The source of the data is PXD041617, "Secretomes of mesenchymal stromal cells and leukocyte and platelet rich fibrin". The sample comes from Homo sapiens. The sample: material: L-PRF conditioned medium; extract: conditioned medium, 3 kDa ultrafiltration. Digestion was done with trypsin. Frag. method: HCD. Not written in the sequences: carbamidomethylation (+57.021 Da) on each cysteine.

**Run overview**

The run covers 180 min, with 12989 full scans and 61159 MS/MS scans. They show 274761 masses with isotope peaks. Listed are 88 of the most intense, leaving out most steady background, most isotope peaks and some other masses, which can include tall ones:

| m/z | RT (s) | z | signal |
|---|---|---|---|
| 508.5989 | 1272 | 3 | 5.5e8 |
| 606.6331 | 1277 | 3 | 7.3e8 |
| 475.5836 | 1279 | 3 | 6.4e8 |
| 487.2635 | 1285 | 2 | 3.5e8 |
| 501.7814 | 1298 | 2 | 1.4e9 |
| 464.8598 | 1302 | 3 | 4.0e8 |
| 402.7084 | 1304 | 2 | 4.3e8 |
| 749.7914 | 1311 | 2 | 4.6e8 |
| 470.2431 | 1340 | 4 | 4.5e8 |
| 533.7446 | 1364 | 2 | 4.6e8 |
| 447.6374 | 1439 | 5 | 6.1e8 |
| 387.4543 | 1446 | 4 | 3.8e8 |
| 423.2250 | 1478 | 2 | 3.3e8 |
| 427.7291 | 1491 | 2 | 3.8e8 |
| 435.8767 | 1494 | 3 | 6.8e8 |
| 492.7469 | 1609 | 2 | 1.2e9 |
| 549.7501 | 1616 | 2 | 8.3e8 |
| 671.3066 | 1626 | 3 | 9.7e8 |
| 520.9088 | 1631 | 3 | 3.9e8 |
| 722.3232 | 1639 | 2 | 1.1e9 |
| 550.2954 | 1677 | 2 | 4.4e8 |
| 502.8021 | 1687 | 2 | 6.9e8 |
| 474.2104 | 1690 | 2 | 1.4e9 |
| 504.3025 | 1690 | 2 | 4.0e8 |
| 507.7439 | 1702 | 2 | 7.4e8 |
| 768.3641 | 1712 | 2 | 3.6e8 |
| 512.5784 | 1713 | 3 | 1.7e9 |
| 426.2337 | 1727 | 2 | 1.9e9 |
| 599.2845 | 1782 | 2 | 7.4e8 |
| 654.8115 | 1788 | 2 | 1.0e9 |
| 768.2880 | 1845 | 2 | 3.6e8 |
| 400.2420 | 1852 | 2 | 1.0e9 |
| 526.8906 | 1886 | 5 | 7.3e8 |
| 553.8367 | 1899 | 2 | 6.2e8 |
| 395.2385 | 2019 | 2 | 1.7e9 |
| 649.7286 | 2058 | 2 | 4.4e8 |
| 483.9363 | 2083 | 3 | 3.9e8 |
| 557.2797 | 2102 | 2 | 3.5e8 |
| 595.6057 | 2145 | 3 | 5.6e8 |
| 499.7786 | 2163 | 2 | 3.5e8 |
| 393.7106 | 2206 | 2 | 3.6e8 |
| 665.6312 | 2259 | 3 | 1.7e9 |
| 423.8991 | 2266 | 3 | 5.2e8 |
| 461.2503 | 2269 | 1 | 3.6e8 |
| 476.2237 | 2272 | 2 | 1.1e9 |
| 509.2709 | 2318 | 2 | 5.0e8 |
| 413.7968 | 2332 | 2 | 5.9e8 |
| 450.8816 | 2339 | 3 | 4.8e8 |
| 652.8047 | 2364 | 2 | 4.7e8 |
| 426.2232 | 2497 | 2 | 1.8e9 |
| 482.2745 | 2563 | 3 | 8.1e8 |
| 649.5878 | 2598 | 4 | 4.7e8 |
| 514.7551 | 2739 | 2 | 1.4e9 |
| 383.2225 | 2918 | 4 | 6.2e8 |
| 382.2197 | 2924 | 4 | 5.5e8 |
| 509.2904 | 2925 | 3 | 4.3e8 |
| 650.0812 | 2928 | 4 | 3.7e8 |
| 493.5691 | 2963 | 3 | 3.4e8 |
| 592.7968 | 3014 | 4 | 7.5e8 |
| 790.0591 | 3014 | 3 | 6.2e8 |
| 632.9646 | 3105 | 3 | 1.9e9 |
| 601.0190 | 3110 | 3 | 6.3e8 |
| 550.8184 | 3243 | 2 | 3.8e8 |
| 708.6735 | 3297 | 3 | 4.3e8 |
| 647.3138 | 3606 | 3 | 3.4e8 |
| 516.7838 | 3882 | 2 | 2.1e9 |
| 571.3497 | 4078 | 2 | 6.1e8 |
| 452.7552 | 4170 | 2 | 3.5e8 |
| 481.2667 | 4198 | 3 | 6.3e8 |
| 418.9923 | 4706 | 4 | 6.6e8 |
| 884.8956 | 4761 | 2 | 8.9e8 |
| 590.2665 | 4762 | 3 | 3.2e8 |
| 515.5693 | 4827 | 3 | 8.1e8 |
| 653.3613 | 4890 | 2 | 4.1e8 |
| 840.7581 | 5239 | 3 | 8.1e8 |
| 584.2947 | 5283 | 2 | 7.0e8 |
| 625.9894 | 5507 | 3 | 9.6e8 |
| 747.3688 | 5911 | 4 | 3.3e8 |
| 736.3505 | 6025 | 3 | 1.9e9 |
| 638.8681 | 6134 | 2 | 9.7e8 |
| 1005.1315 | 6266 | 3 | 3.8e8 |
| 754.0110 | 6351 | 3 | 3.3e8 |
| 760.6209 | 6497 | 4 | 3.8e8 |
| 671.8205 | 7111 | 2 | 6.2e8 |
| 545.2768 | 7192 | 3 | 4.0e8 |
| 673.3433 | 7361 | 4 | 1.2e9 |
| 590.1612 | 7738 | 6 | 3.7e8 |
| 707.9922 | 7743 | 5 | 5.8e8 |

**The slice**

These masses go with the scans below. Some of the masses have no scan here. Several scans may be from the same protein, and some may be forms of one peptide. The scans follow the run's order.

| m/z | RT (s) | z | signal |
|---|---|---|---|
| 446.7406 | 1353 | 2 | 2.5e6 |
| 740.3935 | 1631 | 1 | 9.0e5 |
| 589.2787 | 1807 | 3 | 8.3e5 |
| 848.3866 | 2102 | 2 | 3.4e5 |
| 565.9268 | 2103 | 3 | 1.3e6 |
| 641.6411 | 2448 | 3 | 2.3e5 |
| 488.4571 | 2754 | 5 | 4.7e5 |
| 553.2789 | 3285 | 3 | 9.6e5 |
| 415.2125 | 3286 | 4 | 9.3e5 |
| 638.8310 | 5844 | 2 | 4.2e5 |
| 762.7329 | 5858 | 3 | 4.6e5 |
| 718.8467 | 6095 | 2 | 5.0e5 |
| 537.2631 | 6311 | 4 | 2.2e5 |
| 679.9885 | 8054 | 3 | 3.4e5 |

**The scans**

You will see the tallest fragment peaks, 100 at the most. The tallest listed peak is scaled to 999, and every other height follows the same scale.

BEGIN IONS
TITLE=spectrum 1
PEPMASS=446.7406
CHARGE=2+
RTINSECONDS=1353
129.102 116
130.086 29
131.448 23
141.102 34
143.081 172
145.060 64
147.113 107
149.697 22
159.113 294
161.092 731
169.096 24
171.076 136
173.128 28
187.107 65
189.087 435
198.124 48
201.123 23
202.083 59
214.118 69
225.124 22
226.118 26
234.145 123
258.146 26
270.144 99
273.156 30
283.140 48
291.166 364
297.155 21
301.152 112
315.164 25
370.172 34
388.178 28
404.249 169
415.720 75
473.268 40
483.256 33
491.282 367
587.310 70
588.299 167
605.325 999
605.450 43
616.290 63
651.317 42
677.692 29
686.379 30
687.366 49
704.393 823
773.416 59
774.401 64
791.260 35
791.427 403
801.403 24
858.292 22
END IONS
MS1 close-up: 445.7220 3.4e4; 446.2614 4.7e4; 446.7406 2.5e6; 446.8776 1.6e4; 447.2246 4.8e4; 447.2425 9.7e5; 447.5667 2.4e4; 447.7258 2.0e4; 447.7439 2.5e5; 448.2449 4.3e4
Best match: TSVNSLGSK
Assignment confidence: secure, 99%
From: Endonuclease domain-containing 1 protein (ENDOD1, O94919)
Peaks accounted for: 129.102 is y1-H2O, 130.086 is y1-NH3, 145.060 is int GS, 147.113 is y1, 159.113 is int SV-CO, 161.092 is a2, 169.096 is int SV-H2O, 171.076 is b2-H2O, 173.128 is int SL-CO, 187.107 is int SV, 189.087 is b2, 201.123 is int SL, 202.083 is int NS, 214.118 is int VN, 234.145 is y2, 258.146 is int SLG, 270.144 is b3-H2O, 273.156 is y3-H2O, 283.140 is int SVN-H2O, 291.166 is y3, 297.155 is int NSL-H2O, 301.152 is int SVN, 315.164 is int NSL, 404.249 is y4, 473.268 is y5-H2O, 491.282 is y5, 587.310 is y6-H2O, 588.299 is y6-NH3, 605.325 is y6, 686.379 is y7-H2O, 687.366 is y7-NH3, 704.393 is y7, 773.416 is y8-H2O, 774.401 is y8-NH3, 791.427 is y8

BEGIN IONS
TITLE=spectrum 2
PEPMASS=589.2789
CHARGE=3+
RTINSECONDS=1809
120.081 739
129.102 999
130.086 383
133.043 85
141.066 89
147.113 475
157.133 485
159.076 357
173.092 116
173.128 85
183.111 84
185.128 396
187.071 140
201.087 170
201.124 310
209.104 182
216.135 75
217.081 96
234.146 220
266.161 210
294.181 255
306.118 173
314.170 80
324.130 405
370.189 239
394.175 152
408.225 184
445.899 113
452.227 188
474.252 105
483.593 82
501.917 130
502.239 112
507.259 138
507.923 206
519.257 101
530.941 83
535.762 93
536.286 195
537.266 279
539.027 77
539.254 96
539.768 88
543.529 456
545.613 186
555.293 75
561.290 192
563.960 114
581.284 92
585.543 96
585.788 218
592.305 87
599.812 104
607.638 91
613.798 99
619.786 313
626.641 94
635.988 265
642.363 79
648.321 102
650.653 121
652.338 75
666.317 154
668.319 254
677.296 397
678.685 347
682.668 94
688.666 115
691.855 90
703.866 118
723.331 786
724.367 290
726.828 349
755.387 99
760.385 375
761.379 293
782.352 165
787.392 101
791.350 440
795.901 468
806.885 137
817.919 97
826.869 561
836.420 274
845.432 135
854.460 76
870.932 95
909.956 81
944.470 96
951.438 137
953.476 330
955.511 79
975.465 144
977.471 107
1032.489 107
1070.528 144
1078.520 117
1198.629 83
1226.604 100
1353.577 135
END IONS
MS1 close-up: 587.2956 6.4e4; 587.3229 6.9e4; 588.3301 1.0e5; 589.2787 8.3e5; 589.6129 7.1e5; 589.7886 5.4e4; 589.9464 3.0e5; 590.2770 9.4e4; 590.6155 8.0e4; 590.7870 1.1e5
Best match: IAEVDCTAERNICSK
Assignment confidence: secure, 99%
From: Thioredoxin domain-containing protein 5 (TXNDC5, Q8NBS9)
Peaks accounted for: 129.102 is y1-H2O, 130.086 is y1-NH3, 133.043 is immonium C(cam), 147.113 is y1, 157.133 is a2, 185.128 is b2, 216.135 is y2-H2O, 234.146 is y2, 314.170 is b3, 394.175 is y3, 507.259 is y4, 539.768 is y9(2+), 619.786 is y10(2+), 677.296 is y11(2+), 726.828 is y12(2+), 760.385 is y6-NH3, 782.352 is y13-H2O(2+), 791.350 is y13(2+), 826.869 is y14(2+), 977.471 is y8, 1078.520 is y9, 1353.577 is y11

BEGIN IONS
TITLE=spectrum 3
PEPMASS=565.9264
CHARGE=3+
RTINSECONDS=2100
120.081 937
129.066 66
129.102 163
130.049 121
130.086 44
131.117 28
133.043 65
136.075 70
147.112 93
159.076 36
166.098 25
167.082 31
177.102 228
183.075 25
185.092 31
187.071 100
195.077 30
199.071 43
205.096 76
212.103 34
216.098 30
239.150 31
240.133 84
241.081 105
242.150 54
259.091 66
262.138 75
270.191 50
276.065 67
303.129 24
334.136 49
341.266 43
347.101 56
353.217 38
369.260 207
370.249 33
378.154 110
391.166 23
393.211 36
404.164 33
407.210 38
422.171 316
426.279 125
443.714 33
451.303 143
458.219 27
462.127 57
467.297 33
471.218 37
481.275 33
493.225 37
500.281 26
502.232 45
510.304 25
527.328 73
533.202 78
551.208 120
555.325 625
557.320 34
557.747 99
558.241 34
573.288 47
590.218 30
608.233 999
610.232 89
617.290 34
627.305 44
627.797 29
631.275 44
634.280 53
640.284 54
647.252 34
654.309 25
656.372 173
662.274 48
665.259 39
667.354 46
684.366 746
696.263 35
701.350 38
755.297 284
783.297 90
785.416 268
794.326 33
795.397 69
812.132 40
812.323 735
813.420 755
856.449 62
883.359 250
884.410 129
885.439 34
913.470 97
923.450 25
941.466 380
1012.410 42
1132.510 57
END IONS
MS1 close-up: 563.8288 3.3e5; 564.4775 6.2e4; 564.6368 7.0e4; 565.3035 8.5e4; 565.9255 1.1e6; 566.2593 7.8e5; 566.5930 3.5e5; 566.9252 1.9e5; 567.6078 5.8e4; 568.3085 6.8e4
Best match: RLVGEEEAGFGECDK
Assignment confidence: secure, 99%
From: Endonuclease domain-containing 1 protein (ENDOD1, O94919)
Peaks accounted for: 120.081 is immonium F, 129.066 is int AG, 129.102 is y1-H2O, 130.086 is y1-NH3, 133.043 is immonium C(cam), 147.112 is y1, 159.076 is int GE-CO, 177.102 is int GF-CO, 187.071 is int GE, 205.096 is int GF, 241.081 is int EE-H2O, 259.091 is int EE, 262.138 is y2, 270.191 is b2, 276.065 is int CD, 334.136 is int FGE, 341.266 is a3, 347.101 is int GEC, 369.260 is b3, 378.154 is y6(2+), 404.164 is y3-H2O, 407.210 is b7(2+), 422.171 is y3, 426.279 is b4, 462.127 is int GECD, 527.328 is a5, 533.202 is y4-H2O, 551.208 is y4, 555.325 is b5, 573.288 is b11(2+), 590.218 is y5-H2O, 608.233 is y5, 656.372 is a6, 684.366 is b6, 755.297 is y6, 785.416 is a7, 794.326 is y7-H2O, 795.397 is b7-H2O, 812.323 is y7, 813.420 is b7, 883.359 is y8, 913.470 is a9, 923.450 is b9-H2O, 941.466 is b9, 1012.410 is y9

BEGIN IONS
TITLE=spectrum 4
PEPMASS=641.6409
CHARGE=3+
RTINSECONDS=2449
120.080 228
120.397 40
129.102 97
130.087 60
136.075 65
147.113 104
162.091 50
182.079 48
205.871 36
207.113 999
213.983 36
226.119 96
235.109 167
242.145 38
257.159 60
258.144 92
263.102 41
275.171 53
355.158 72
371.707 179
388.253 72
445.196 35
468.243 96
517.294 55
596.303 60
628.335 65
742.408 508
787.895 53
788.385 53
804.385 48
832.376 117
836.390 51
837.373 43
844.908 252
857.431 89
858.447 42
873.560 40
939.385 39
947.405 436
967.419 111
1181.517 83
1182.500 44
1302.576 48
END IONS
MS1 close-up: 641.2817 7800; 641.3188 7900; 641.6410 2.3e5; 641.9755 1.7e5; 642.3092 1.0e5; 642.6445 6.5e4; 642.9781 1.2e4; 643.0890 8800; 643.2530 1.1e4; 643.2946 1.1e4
Best match: SFDTDRSGTVDPQELQK
Assignment confidence: secure, 99%
From: Sorcin (SRI, P30626)
Peaks accounted for: 120.080 is immonium F, 129.102 is y1-H2O, 130.087 is y1-NH3, 147.113 is y1, 207.113 is a2, 226.119 is int PQ, 235.109 is b2, 257.159 is y2-H2O, 258.144 is y2-NH3, 263.102 is int FD, 275.171 is y2, 355.158 is int PQE, 371.707 is y6(2+), 388.253 is y3, 468.243 is int PQEL, 517.294 is y4, 596.303 is int PQELQ, 628.335 is y5-NH3, 742.408 is y6, 836.390 is y15-NH3(2+), 844.908 is y15(2+), 857.431 is y7, 967.419 is b9, 1181.517 is b11

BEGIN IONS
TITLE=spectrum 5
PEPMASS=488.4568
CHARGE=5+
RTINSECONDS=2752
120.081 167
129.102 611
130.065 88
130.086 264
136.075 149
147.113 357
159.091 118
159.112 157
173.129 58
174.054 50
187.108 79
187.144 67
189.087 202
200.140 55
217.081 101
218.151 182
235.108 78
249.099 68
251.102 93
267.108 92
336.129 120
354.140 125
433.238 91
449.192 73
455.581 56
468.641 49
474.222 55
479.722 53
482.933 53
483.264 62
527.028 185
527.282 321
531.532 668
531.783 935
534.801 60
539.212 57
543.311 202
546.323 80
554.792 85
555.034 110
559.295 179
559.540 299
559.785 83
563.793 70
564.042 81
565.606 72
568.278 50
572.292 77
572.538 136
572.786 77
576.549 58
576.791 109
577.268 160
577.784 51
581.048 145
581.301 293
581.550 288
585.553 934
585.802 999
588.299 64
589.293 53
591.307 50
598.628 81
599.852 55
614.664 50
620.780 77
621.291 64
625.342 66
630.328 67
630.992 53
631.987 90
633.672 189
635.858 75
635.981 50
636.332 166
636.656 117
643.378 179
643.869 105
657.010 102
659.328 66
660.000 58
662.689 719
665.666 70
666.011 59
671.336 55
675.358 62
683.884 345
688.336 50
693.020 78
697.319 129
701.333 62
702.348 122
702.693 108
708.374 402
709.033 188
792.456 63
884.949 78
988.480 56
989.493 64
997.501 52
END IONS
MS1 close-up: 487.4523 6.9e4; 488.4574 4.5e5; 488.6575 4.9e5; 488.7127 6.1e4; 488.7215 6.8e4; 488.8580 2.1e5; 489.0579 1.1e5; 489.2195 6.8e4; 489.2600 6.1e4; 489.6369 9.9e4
Best match: VSEHSGGRDLDSLHRFVLSQAK
Assignment confidence: secure, 99%
From: Thioredoxin domain-containing protein 5 (TXNDC5, Q8NBS9)
Peaks accounted for: 120.081 is immonium F, 129.102 is y1-H2O, 130.086 is y1-NH3, 147.113 is y1, 159.112 is a2, 187.108 is b2, 200.140 is y2-H2O, 218.151 is y2, 336.129 is int SEH-H2O, 354.140 is int SEH, 433.238 is y4, 468.641 is y21(5+), 534.801 is y9-NH3(2+), 543.311 is y9(2+), 546.323 is y5, 577.268 is b11(2+), 598.628 is b16(3+), 599.852 is y10(2+), 614.664 is y16(3+), 620.780 is b12(2+), 633.672 is y17(3+), 643.378 is y11(2+), 662.689 is y18(3+), 708.374 is y19(3+), 792.456 is y7

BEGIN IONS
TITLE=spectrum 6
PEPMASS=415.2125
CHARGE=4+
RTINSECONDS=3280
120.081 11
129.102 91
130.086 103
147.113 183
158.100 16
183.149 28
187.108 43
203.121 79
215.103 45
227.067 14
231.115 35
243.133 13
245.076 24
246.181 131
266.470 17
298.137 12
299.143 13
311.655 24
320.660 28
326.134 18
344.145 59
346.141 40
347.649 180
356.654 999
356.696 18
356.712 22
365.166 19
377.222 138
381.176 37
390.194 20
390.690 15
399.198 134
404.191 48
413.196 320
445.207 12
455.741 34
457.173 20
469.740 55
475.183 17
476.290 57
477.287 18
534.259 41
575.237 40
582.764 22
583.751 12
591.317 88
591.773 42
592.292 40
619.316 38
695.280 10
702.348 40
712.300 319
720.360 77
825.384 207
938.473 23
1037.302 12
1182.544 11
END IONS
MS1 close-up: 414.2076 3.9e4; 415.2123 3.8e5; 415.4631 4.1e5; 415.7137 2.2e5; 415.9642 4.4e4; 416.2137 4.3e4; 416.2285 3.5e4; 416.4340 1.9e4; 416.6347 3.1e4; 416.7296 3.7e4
Best match: HTRDSDIIEDVMVK
Assignment confidence: secure, 99%
From: Endonuclease domain-containing 1 protein (ENDOD1, O94919)
Peaks accounted for: 129.102 is y1-H2O, 130.086 is y1-NH3, 147.113 is y1, 187.108 is int DV-CO, 203.121 is int VM-CO, 215.103 is int DV, 227.067 is int ED-H2O, 231.115 is int VM, 243.133 is int IE, 245.076 is int ED, 246.181 is y2, 299.143 is b5(2+), 326.134 is int EDV-H2O, 344.145 is int EDV, 346.141 is int DVM, 347.649 is b6-H2O(2+), 356.654 is b6(2+), 377.222 is y3, 404.191 is b7-H2O(2+), 413.196 is b7(2+), 469.740 is b8(2+), 475.183 is int EDVM, 476.290 is y4, 534.259 is b9(2+), 582.764 is b10-H2O(2+), 591.317 is y5, 591.773 is b10(2+), 695.280 is b6-NH3, 702.348 is y6-H2O, 712.300 is b6, 720.360 is y6, 825.384 is b7, 938.473 is b8, 1182.544 is b10

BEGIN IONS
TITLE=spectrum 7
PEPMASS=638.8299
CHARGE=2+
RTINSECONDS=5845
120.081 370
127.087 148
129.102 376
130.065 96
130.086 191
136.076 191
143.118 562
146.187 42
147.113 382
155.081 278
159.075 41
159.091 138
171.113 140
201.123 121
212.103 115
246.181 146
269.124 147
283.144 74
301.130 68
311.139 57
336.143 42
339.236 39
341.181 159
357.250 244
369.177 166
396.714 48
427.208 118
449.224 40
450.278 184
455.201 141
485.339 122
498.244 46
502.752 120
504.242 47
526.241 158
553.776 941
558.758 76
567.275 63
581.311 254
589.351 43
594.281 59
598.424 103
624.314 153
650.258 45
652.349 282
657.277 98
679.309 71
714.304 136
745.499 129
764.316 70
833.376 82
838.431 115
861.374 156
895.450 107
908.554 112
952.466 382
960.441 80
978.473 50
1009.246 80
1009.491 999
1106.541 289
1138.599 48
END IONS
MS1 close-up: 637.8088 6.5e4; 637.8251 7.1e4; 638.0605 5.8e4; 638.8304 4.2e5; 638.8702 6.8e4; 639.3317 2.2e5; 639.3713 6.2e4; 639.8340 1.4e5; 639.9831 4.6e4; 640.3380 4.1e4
Best match: AVPGGGWAMGFVK
Assignment confidence: secure, 99%
From: Endonuclease domain-containing 1 protein (ENDOD1, O94919)
Peaks accounted for: 120.081 is immonium F, 127.087 is int PG-CO, 129.102 is y1-H2O, 130.086 is y1-NH3, 143.118 is a2, 147.113 is y1, 155.081 is int PG, 159.091 is immonium W, 171.113 is b2, 212.103 is int PGG, 246.181 is y2, 269.124 is int PGGG, 301.130 is int GGW, 455.201 is int PGGGW, 526.241 is int PGGGWA, 553.776 is y11(2+), 581.311 is y5, 652.349 is y6, 838.431 is y7, 895.450 is y8, 952.466 is y9, 1009.491 is y10, 1106.541 is y11

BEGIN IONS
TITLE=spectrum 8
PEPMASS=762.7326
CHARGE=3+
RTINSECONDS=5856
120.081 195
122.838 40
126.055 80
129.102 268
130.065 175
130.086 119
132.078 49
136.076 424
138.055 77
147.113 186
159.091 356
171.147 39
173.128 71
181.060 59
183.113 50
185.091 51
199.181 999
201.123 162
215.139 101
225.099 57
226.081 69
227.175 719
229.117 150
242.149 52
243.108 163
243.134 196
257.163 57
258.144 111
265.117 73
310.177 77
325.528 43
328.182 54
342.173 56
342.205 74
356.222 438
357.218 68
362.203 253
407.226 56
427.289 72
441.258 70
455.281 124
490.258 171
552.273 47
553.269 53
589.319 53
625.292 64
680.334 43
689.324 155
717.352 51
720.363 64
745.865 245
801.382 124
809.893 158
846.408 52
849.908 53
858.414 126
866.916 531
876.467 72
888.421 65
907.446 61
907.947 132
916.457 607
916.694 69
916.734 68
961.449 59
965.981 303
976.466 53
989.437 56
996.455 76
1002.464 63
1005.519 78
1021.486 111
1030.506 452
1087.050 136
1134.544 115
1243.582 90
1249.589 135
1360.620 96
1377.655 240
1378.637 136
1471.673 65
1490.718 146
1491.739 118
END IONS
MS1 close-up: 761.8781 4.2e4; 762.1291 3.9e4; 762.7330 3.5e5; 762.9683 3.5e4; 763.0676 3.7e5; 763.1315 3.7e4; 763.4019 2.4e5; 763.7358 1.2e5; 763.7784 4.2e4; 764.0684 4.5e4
Best match: ILEVVNQIQDEERMVQSQK
Assignment confidence: secure, 99%
From: Endonuclease domain-containing 1 protein (ENDOD1, O94919)
Peaks accounted for: 129.102 is y1-H2O, 130.086 is y1-NH3, 147.113 is y1, 199.181 is a2, 201.123 is int EV-CO, 215.139 is int LE-CO, 227.175 is b2, 229.117 is int EV, 242.149 is int QI, 243.108 is int NQ, 243.134 is int LE, 257.163 is y2-H2O, 258.144 is y2-NH3, 356.222 is b3, 362.203 is y3, 427.289 is a4, 455.281 is b4, 490.258 is y4, 589.319 is y5, 625.292 is y10(2+), 689.324 is y11(2+), 720.363 is y6, 745.865 is y12(2+), 801.382 is y13-NH3(2+), 809.893 is y13(2+), 858.414 is y14-NH3(2+), 866.916 is y14(2+), 876.467 is y7, 907.446 is y15-H2O(2+), 907.947 is y15-NH3(2+), 916.457 is y15(2+), 965.981 is y16(2+), 1005.519 is y8, 1021.486 is y17-H2O(2+), 1030.506 is y17(2+), 1087.050 is y18(2+), 1134.544 is y9, 1249.589 is y10, 1360.620 is y11-NH3, 1377.655 is y11, 1490.718 is y12

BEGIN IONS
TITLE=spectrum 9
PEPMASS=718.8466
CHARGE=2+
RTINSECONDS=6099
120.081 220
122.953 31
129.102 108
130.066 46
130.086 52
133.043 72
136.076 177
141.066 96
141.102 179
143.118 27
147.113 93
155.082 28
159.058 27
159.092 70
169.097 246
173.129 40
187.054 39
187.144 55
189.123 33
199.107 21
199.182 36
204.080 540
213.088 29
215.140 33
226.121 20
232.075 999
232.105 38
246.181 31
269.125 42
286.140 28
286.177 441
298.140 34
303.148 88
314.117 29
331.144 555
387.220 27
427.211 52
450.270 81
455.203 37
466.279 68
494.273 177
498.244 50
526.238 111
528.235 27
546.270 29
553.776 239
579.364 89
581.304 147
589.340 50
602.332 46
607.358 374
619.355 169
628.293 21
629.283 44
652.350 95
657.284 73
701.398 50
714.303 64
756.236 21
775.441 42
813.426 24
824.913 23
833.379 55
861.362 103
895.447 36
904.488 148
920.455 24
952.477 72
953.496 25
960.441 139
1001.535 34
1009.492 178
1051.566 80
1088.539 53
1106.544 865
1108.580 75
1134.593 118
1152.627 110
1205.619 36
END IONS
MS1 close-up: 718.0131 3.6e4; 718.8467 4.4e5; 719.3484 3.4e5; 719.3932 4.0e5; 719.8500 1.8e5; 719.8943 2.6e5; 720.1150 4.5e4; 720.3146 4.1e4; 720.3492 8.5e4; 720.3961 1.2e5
Compared with scan 7, the neutral mass is about 160.03 Da heavier. The peaks in common include that scan's y1, y2, y6, y8, y9, y10, y11 and y11(2+). Moved by the same mass: scan 7's b2 to 331.144 (b3 here).
Best match: CAVPGGGWAMGFVK
Assignment confidence: secure, 99%
From: Endonuclease domain-containing 1 protein (ENDOD1, O94919)
Peaks accounted for: 120.081 is immonium F, 129.102 is y1-H2O, 130.086 is y1-NH3, 133.043 is a1, 147.113 is y1, 155.082 is int PG, 159.092 is immonium W, 204.080 is a2, 232.075 is b2, 246.181 is y2, 269.125 is int PGGG, 303.148 is a3, 331.144 is b3, 450.270 is y4, 455.203 is int PGGGW, 526.238 is int PGGGWA, 553.776 is y11(2+), 652.350 is y6, 895.447 is y8, 952.477 is y9, 1009.492 is y10, 1106.544 is y11, 1205.619 is y12

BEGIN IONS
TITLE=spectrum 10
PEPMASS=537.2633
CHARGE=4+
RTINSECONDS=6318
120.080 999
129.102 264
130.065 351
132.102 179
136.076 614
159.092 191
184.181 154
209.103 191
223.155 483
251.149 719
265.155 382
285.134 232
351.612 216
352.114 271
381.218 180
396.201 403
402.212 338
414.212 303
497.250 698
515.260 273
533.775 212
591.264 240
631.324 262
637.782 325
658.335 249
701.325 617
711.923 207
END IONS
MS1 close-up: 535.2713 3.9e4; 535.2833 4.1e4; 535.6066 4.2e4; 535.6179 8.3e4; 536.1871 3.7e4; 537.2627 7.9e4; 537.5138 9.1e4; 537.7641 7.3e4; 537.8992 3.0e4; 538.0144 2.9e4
Best match: HLYTADMFTHGIQSAAHFV
Assignment confidence: probable, 90%
From: Thioredoxin domain-containing protein 5 (TXNDC5, Q8NBS9)
Peaks accounted for: 120.080 is immonium F, 136.076 is immonium Y, 209.103 is int AH, 223.155 is a2, 251.149 is b2, 265.155 is y2, 285.134 is int HF, 396.201 is b3-H2O, 402.212 is y3, 414.212 is b3, 497.250 is b4-H2O, 515.260 is b4, 533.775 is y10(2+), 631.324 is y6, 637.782 is b11(2+), 701.325 is b6

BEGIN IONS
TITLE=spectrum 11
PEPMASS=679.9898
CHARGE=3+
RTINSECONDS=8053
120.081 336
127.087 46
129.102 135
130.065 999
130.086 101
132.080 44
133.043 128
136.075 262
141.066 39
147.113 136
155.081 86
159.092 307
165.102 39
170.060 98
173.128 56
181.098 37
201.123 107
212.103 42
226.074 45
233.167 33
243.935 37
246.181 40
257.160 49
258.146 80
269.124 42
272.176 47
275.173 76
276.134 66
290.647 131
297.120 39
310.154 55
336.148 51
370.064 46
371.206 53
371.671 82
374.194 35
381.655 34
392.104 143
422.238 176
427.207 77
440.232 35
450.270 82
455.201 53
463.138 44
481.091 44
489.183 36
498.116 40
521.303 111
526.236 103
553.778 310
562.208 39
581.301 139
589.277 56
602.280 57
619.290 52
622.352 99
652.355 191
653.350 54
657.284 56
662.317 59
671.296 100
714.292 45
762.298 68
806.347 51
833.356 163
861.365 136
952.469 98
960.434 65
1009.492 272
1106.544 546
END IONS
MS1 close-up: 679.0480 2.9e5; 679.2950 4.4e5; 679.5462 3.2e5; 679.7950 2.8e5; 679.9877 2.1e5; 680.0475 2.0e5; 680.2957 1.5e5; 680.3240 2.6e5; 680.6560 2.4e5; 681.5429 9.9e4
Relative to scan 9, the neutral mass is about 601.27 Da heavier. Shared peaks include scan 9's y1, y2, y4, y6, y9, y10, y11 and y11(2+). Moved by the same mass: scan 9's b2 to 833.356 (b7 here).
Best match: WLAACCAVPGGGWAMGFVK
Assignment confidence: secure, 99%
From: Endonuclease domain-containing 1 protein (ENDOD1, O94919)
Peaks accounted for: 120.081 is immonium F, 129.102 is y1-H2O, 130.086 is y1-NH3, 133.043 is immonium C(cam), 147.113 is y1, 159.092 is immonium W, 212.103 is int PGG, 246.181 is y2, 269.124 is int PGGG, 272.176 is a2, 371.206 is b3, 392.104 is int ACC, 450.270 is y4, 455.201 is int PGGGW, 553.778 is y11(2+), 581.301 is y5, 602.280 is b5, 652.355 is y6, 762.298 is b6, 833.356 is b7, 952.469 is y9, 1009.492 is y10, 1106.544 is y11

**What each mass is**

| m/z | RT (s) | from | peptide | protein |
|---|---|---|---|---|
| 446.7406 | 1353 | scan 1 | TSVNSLGSK | ENDOD1 |
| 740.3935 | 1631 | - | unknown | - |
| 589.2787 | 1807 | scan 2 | IAEVDCTAERNICSK | TXNDC5 |
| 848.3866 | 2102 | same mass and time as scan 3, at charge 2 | RLVGEEEAGFGECDK | ENDOD1 |
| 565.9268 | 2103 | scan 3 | RLVGEEEAGFGECDK | ENDOD1 |
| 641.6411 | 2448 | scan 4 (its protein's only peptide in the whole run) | SFDTDRSGTVDPQELQK | SRI (rests on one peptide) |
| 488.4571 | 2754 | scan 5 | VSEHSGGRDLDSLHRFVLSQAK | TXNDC5 |
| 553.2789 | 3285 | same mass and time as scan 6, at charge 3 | HTRDSDIIEDVMVK | ENDOD1 |
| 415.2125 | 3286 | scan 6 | HTRDSDIIEDVMVK | ENDOD1 |
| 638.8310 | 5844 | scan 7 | AVPGGGWAMGFVK | ENDOD1 |
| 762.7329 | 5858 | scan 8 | ILEVVNQIQDEERMVQSQK | ENDOD1 |
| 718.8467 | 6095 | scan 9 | CAVPGGGWAMGFVK | ENDOD1 |
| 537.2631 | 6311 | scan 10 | HLYTADMFTHGIQSAAHFV | TXNDC5 |
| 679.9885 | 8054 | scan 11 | WLAACCAVPGGGWAMGFVK | ENDOD1 |

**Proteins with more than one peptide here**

- Scans 1, 3, 6, 7, 8, 9 and 11: 7 peptides of Endonuclease domain-containing 1 protein (ENDOD1, O94919). These scans cover residues 22-36, 119-127, 220-252 and 282-300 of its 500 residues.
- Scans 2, 5 and 10: 3 peptides of Thioredoxin domain-containing protein 5 (TXNDC5, Q8NBS9). These scans cover residues 64-82, 376-390 and 408-429 of its 432 residues.